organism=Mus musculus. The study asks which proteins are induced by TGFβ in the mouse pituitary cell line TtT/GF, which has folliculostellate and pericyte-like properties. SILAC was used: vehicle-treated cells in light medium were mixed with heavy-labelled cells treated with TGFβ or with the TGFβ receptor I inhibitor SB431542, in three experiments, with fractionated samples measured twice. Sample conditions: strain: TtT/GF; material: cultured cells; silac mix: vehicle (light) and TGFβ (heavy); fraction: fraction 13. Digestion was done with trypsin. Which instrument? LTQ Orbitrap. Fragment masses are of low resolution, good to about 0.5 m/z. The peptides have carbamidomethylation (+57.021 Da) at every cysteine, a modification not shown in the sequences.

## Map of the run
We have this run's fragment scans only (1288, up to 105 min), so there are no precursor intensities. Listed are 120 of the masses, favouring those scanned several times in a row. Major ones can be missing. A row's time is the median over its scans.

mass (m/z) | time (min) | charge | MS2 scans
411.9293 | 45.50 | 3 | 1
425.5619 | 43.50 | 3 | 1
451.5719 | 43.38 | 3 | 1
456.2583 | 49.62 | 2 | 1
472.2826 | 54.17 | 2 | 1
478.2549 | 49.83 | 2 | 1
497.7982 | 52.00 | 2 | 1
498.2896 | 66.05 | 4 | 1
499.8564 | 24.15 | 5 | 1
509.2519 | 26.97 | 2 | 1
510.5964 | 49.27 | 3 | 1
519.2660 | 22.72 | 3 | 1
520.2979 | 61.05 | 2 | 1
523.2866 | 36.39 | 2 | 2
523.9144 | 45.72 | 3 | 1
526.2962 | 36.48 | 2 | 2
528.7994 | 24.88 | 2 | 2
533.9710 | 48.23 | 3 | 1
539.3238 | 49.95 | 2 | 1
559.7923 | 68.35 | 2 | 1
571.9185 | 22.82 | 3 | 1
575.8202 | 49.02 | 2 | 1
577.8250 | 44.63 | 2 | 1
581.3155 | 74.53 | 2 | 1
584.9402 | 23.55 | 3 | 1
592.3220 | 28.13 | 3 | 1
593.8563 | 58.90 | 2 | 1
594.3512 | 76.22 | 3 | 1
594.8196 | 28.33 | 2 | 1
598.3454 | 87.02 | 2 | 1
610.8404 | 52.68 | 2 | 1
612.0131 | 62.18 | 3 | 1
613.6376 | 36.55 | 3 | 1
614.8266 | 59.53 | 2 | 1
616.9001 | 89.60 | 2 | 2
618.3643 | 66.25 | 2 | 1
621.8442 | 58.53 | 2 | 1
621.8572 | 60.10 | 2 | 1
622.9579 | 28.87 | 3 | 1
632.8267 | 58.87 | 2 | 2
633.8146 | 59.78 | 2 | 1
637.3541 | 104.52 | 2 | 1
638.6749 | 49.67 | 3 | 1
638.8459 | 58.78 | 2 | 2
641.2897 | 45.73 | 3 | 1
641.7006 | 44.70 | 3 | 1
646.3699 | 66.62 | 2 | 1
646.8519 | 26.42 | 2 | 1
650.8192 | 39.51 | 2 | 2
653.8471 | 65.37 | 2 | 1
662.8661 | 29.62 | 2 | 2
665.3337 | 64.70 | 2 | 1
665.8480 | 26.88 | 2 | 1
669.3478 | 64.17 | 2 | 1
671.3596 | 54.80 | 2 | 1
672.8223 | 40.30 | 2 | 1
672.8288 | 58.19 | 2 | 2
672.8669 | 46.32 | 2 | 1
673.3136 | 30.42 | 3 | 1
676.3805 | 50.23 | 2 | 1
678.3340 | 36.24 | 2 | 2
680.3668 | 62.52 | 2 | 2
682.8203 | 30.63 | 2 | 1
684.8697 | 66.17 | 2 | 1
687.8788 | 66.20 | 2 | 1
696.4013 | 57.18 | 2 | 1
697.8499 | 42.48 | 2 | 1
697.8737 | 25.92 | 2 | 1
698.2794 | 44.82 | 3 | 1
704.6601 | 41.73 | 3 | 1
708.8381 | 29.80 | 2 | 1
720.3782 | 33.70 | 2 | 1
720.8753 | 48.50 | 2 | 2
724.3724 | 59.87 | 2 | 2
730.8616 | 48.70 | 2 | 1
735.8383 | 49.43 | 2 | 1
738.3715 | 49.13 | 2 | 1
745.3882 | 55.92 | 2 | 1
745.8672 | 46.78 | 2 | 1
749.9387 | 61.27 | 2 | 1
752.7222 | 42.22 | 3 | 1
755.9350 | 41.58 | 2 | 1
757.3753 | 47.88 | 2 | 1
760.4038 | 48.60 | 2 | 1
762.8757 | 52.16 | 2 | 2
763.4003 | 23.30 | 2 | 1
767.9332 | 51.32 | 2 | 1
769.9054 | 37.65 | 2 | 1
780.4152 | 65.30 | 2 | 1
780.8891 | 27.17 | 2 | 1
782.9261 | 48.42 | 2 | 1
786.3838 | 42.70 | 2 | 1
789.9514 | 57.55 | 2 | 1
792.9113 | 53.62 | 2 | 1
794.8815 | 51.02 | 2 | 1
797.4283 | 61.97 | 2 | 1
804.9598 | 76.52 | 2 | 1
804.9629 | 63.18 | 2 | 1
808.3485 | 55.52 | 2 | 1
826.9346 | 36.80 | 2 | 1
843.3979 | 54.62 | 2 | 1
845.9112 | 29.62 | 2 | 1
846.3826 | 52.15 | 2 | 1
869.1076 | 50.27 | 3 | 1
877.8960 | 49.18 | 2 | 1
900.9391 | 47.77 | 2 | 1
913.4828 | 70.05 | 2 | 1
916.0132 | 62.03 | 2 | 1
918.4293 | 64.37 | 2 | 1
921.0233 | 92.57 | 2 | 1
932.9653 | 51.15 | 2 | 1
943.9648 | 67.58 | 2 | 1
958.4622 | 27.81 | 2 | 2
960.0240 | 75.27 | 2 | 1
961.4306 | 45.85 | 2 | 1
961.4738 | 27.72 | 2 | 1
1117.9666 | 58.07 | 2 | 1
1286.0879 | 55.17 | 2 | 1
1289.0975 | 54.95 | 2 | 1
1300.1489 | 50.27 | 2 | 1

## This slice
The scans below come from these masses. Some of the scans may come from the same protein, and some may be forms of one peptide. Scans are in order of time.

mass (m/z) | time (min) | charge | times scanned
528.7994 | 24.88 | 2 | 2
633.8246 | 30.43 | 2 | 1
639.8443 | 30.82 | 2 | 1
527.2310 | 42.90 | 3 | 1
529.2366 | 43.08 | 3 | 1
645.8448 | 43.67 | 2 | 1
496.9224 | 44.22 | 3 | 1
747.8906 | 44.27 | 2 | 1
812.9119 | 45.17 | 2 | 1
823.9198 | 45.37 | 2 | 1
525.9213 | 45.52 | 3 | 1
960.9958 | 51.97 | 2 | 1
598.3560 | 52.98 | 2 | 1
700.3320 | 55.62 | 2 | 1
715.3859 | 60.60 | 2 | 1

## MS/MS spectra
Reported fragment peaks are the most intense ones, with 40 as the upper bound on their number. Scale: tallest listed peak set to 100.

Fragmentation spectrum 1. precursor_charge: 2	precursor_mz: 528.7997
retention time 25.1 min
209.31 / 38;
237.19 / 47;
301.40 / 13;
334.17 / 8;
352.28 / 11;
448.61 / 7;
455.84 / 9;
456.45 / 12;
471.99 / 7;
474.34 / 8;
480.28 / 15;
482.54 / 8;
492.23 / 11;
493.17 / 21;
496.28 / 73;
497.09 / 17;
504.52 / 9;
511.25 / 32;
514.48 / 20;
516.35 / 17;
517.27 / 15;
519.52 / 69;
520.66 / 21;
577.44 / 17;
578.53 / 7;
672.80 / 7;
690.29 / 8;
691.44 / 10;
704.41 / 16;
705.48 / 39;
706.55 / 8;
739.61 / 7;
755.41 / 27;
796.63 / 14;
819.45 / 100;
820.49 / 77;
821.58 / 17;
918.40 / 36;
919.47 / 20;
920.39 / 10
Best candidate: HVDQPLSVR[Label:13C(6)], 0.99
Explained peaks:
209.31 a2
237.19 b2
334.17 b3-H2O
352.28 b3
480.28 b4 or y4
519.52 precursor-H2O++
577.44 y5
578.53 y5 isotope
690.29 b6
705.48 y6
706.55 y6 isotope
820.49 y7
821.58 y7 isotope

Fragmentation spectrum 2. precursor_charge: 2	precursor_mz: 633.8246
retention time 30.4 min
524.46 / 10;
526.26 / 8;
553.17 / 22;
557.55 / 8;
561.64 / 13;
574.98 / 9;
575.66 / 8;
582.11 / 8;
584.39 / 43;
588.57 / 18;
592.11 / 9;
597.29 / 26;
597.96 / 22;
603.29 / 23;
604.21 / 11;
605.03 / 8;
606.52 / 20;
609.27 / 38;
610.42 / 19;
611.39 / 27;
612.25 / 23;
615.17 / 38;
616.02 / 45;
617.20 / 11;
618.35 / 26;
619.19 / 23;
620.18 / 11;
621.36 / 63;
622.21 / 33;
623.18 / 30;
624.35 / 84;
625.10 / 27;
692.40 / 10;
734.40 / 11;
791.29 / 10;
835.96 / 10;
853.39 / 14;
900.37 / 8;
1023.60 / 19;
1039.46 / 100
Best candidate: VKGEYDVTMPK, 0.99
Explained peaks:
557.55 y5-H2O
584.39 y10++
624.35 precursor-H2O++
692.40 b6
791.29 b7
853.39 y7
1023.60 b9
1039.46 y9

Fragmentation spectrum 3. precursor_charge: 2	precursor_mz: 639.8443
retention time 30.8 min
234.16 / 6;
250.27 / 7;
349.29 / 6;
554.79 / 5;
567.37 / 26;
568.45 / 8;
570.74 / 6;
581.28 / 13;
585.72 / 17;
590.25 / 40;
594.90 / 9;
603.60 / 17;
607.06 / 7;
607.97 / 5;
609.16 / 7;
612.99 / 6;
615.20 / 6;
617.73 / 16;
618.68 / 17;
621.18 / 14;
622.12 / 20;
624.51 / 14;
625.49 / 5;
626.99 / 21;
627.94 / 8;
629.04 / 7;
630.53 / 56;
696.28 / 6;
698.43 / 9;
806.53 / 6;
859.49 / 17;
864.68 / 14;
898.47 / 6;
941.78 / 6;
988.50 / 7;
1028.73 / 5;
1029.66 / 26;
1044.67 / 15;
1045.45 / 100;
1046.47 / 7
Best candidate: VK[Label:13C(6)]GEYDVTMPK[Label:13C(6)], 0.99
Explained peaks:
234.16 b2
250.27 y2
581.28 y5 or y10-H2O++
590.25 y10++
630.53 precursor-H2O++
696.28 y6
698.43 b6
859.49 y7
898.47 b8
988.50 y8
1029.66 b9
1045.45 y9
1046.47 y9 isotope

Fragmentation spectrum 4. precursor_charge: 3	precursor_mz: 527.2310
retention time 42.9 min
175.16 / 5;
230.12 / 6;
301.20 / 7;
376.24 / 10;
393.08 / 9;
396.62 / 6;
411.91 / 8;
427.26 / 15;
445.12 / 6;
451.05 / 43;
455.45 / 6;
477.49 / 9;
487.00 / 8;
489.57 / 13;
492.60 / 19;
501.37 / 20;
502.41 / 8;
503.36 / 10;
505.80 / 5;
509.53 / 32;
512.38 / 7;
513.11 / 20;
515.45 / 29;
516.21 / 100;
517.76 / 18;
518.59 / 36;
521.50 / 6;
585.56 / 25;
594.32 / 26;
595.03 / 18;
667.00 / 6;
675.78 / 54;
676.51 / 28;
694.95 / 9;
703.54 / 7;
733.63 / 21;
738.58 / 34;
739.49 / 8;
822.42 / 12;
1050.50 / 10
Best candidate: NDYHPMFFTHDR, 0.99
Explained peaks:
175.16 y1
230.12 b2
376.24 b3-NH3
393.08 b3
396.62 y9+++
411.91 y6++
427.26 y3
451.05 y10+++
477.49 y7++
489.57 y11+++
513.11 b4-NH3
517.76 b8-H2O++
521.50 precursor-H2O+++
594.32 y9++
667.00 y10-H2O++
675.78 y10++
703.54 b11++
733.63 y11++
822.42 y6
1050.50 y8

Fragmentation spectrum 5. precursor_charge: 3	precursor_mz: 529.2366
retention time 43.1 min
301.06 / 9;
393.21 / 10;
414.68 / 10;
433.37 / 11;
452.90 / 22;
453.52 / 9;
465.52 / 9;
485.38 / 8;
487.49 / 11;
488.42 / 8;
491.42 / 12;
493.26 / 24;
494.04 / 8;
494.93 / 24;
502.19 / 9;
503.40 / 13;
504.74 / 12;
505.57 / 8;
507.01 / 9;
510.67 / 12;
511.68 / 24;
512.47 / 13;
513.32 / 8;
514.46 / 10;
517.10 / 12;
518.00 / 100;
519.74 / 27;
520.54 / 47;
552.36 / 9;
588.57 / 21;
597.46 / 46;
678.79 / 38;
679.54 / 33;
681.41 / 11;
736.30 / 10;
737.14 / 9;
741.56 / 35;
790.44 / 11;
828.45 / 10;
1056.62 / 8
Relative to scan 4, this peptide measures about 6.02 Da heavier. The peaks in common include that scan's b3. Moved by the same mass, divided by the ion's charge: scan 4's y3 to 433.37, y6 to 828.45, y6++ to 414.68, y8 to 1056.62, y9++ to 597.46.
Best candidate: NDYHPMFFTHDR[Label:13C(6)], 0.99
Explained peaks:
393.21 b3
414.68 y6++
433.37 y3
453.52 b7++
491.42 y11+++
518.00 b8-H2O++
597.46 y9++
678.79 y10++
681.41 y5
736.30 y11++
828.45 y6
1056.62 y8

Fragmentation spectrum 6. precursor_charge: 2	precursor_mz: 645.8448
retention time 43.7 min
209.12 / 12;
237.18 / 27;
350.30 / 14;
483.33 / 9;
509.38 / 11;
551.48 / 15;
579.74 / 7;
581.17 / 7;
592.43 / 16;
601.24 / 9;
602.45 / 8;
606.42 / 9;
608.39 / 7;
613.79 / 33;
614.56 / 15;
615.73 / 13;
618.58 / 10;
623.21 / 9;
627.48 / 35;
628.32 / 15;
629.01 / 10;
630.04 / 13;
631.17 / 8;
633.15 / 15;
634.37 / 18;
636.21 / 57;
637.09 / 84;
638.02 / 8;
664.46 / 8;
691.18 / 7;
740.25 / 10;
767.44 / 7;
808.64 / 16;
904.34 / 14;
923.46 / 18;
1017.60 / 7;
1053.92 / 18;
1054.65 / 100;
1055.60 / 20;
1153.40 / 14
Best candidate: HVMDGSLPTSLK[Label:13C(6)], 0.99
Explained peaks:
209.12 a2
237.18 b2
350.30 b3-H2O
483.33 b4
551.48 y5
627.48 b6
628.32 b6 isotope
637.09 precursor-H2O++
664.46 y6
740.25 b7
808.64 y8
923.46 y9
1054.65 y10
1055.60 y10 isotope

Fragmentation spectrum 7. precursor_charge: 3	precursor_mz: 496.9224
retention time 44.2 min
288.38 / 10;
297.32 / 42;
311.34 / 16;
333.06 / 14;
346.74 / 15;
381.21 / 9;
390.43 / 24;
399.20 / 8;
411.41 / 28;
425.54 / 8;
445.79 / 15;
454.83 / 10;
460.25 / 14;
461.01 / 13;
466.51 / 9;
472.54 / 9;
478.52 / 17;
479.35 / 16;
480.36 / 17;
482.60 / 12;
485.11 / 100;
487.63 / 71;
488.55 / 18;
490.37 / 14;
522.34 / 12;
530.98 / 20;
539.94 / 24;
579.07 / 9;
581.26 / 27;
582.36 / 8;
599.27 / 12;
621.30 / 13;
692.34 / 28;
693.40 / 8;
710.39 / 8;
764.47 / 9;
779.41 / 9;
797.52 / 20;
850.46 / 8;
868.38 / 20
Best candidate: CLHPLASETFVSK, 0.99
Explained peaks:
311.34 b5++
333.06 y3
346.74 b6++ or y6-H2O++
390.43 b7++ or y7-H2O++
399.20 y7++
425.54 y8-H2O++
454.83 b8++
480.36 y4
539.94 y10++
579.07 b10++
581.26 y5
582.36 y5 isotope
621.30 b5
692.34 b6
693.40 b6 isotope
710.39 y6
779.41 b7
797.52 y7
850.46 y8-H2O
868.38 y8

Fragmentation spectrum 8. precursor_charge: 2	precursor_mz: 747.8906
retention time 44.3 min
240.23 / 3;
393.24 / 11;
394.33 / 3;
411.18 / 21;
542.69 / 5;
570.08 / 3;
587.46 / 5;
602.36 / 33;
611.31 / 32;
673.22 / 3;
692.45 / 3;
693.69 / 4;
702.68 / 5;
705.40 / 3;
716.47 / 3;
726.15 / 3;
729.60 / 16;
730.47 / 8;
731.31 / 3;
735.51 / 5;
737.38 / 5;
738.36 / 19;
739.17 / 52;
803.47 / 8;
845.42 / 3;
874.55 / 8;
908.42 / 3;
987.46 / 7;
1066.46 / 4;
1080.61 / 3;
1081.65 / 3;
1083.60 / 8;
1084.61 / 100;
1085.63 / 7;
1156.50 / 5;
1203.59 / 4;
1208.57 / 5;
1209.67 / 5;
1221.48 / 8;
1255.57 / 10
Against scan 7, the neutral mass is about 6.02 Da heavier. The peaks in common include scan 7's b6. Shifted by that mass: scan 7's y5 to 587.46, y6 to 716.47, y7 to 803.47, y8 to 874.55.
Best candidate: CLHPLASETFVSK[Label:13C(6)], 0.99
Explained peaks:
240.23 y2
393.24 b3-H2O or y7-H2O++
411.18 b3
587.46 y5
602.36 y11-H2O++
611.31 y11++
692.45 b6
716.47 y6
739.17 precursor-H2O++
803.47 y7
874.55 y8
908.42 b8
987.46 y9
1084.61 y10
1085.63 y10 isotope
1156.50 b10
1203.59 y11-H2O
1221.48 y11
1255.57 b11

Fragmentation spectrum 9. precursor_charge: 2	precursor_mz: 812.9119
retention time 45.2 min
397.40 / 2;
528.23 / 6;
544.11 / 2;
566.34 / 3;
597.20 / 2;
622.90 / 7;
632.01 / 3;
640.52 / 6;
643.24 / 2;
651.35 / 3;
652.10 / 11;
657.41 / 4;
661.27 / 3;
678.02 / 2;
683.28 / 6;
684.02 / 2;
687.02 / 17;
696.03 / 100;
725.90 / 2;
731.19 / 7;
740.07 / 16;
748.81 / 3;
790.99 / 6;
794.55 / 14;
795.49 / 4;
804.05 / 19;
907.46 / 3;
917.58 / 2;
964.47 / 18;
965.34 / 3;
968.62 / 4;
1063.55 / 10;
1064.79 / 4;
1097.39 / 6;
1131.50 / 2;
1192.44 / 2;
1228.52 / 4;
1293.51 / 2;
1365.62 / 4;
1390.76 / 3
Best candidate: YAPTEVGLHEMHIK, 0.99
Explained peaks:
528.23 y4
544.11 b5-H2O
643.24 b6-H2O
657.41 y5
661.27 b6
683.28 b12++
687.02 y12-H2O++
696.03 y12++
740.07 b13++
794.55 y6
795.49 y6 isotope
804.05 precursor-H2O++
907.46 y7
964.47 y8
965.34 y8 isotope
1063.55 y9
1097.39 b10
1192.44 y10
1228.52 b11
1365.62 b12
1390.76 y12

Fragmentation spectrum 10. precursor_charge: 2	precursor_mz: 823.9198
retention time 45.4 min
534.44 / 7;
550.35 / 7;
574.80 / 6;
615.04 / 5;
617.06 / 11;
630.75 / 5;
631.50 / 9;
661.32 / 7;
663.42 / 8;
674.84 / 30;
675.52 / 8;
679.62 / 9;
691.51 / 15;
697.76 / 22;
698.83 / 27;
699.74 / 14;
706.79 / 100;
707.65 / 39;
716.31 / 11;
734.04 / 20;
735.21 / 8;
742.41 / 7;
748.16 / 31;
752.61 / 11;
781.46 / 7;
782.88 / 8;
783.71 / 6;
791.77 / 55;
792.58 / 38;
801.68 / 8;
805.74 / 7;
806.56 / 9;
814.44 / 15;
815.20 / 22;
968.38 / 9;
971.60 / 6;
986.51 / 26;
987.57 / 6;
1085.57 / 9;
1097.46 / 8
Against scan 9, this peptide measures about 22.02 Da heavier. The peaks in common include that scan's b10. Shifted by that mass, divided by the ion's charge: that scan's y4 to 550.35, y8 to 986.51, y9 to 1085.57, y12++ to 706.79.
Best candidate: YAPTEVGLHEM[Oxidation]HIK[Label:13C(6)], 0.95
Explained peaks:
550.35 y4
691.51 b12++
706.79 y12++
742.41 y13++
748.16 b13++
815.20 precursor-H2O++
968.38 b9
986.51 y8
987.57 y8 isotope
1085.57 y9
1097.46 b10

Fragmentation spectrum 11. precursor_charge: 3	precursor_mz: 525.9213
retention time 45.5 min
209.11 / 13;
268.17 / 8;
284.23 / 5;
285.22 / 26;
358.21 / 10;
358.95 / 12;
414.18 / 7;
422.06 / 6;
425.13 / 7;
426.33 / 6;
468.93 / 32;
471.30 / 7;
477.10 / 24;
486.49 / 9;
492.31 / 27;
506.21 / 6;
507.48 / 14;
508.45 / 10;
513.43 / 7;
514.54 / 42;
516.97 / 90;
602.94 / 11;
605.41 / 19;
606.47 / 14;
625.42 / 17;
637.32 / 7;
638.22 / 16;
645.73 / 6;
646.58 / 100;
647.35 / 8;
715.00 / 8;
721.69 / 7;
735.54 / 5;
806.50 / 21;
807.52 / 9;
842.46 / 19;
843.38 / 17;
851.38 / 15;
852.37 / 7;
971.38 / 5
Best candidate: FHWEQDQIAHMK[Label:13C(6)], 0.99
Explained peaks:
284.23 y2
285.22 b2
471.30 b3
477.10 y11+++ or b7-H2O++
486.49 b7++
492.31 y4
605.41 y5
637.32 y10-H2O++
646.58 y10++
715.00 y11++
971.38 b7

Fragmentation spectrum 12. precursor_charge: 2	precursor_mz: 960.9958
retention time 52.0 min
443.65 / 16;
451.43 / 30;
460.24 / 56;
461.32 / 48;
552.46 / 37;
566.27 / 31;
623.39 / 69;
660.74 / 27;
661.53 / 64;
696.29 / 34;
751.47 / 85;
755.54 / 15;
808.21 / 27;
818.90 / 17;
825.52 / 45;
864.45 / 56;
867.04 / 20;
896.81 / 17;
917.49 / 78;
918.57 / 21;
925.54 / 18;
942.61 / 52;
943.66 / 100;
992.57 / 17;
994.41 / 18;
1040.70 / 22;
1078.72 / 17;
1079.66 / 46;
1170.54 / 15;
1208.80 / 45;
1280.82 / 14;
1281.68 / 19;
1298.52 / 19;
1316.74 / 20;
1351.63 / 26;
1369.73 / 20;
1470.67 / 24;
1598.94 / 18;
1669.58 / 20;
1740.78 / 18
Best candidate: GINSNNLESQLQATQAAR[Label:13C(6)], 0.99
Explained peaks:
451.43 y4
552.46 y5
623.39 y6
661.53 y12++
696.29 b7-NH3
751.47 y7
818.90 y15++
825.52 b8-NH3
864.45 y8
867.04 y16-H2O++
992.57 y9
1040.70 b10-NH3
1079.66 y10
1170.54 b11
1208.80 y11
1280.82 b12-H2O
1281.68 b12-NH3
1298.52 b12
1351.63 b13-H2O
1369.73 b13
1470.67 b14
1598.94 b15
1740.78 b17

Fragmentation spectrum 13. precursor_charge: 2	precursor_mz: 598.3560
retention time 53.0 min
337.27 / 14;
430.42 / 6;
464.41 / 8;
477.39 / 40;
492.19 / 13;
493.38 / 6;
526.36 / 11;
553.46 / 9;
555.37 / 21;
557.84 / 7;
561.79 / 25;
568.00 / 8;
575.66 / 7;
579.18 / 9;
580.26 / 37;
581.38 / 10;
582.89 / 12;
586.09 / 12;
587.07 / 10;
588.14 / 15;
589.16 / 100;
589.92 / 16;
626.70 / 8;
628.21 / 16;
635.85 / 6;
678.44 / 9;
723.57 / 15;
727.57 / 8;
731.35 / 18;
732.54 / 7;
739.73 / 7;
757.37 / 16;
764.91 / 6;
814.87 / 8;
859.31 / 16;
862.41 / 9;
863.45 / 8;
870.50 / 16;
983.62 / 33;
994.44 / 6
Best candidate: IVILEYQPSK[Label:13C(6)], 0.99
Explained peaks:
337.27 y3
492.19 y8++
589.16 precursor-H2O++
628.21 y5
731.35 b6
732.54 b6 isotope
757.37 y6
859.31 b7
870.50 y7
983.62 y8

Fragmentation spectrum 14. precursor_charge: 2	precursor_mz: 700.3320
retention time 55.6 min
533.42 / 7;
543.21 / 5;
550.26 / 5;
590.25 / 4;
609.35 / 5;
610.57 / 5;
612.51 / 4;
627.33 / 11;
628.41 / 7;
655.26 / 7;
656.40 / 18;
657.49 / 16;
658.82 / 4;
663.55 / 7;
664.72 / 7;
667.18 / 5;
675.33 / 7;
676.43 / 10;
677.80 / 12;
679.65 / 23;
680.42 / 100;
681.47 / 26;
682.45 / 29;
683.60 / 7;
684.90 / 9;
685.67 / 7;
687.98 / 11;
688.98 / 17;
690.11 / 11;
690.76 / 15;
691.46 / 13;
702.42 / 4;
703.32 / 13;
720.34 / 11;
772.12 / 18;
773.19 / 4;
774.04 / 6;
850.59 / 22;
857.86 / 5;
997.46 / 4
Best candidate: ACGNFGIPCELR[Label:13C(6)], 0.85
Explained peaks:
533.42 b5-NH3
550.26 b5
590.25 b6-NH3
680.42 y5
681.47 y5 isotope
691.46 precursor-H2O++
702.42 b7-H2O
703.32 b7-NH3
720.34 b7
850.59 y7
997.46 y8

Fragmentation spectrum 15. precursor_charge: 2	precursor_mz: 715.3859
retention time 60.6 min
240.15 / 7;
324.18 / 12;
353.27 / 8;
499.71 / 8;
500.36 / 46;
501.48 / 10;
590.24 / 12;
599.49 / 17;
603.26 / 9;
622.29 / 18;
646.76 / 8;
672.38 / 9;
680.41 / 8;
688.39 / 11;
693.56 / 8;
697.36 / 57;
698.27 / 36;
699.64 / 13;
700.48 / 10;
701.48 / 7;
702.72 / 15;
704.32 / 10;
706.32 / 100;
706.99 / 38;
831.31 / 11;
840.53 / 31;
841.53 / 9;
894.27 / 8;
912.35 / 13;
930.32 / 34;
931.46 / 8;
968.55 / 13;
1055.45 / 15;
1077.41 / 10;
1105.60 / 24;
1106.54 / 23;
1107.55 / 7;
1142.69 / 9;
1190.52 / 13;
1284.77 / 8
Best candidate: ADTSSQGALVFLSK[Label:13C(6)], 0.99
Explained peaks:
240.15 y2
353.27 y3
500.36 y4
501.48 y4 isotope
590.24 b6
599.49 y5
622.29 y12++
706.32 precursor-H2O++
831.31 b9
840.53 y8
841.53 y8 isotope
912.35 b10-H2O
930.32 b10
931.46 b10 isotope
968.55 y9
1055.45 y10
1077.41 b11
1142.69 y11
1190.52 b12

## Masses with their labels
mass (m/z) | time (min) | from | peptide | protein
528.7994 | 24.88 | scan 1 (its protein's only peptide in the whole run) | HVDQPLSVR[Label:13C(6)] | Pdgfrb (rests on one peptide)
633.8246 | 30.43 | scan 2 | VKGEYDVTMPK | Ahnak
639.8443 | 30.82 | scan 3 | VK[Label:13C(6)]GEYDVTMPK[Label:13C(6)] | Ahnak
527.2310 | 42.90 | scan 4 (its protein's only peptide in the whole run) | NDYHPMFFTHDR | Elmo2 (rests on one peptide)
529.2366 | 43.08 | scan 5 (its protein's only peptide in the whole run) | NDYHPMFFTHDR[Label:13C(6)] | Elmo2 (rests on one peptide)
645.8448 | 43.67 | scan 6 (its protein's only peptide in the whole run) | HVMDGSLPTSLK[Label:13C(6)] | Huwe1 (rests on one peptide)
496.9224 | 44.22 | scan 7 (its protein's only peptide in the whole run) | CLHPLASETFVSK | Fhl1 (rests on one peptide)
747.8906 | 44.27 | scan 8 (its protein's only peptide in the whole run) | CLHPLASETFVSK[Label:13C(6)] | Fhl1 (rests on one peptide)
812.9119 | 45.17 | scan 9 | YAPTEVGLHEMHIK | Flnb
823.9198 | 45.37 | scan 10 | YAPTEVGLHEM[Oxidation]HIK[Label:13C(6)] | Flnb
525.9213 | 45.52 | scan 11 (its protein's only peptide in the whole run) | FHWEQDQIAHMK[Label:13C(6)] | Abcf2 (rests on one peptide)
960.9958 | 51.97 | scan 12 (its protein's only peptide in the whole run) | GINSNNLESQLQATQAAR[Label:13C(6)] | Kpna2 (rests on one peptide)
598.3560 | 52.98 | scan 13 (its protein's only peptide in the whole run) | IVILEYQPSK[Label:13C(6)] | Sf3b3 (rests on one peptide)
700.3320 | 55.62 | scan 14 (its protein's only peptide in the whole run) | ACGNFGIPCELR[Label:13C(6)] | Paics (rests on one peptide)
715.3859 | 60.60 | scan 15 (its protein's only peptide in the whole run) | ADTSSQGALVFLSK[Label:13C(6)] | Nufip2 (rests on one peptide)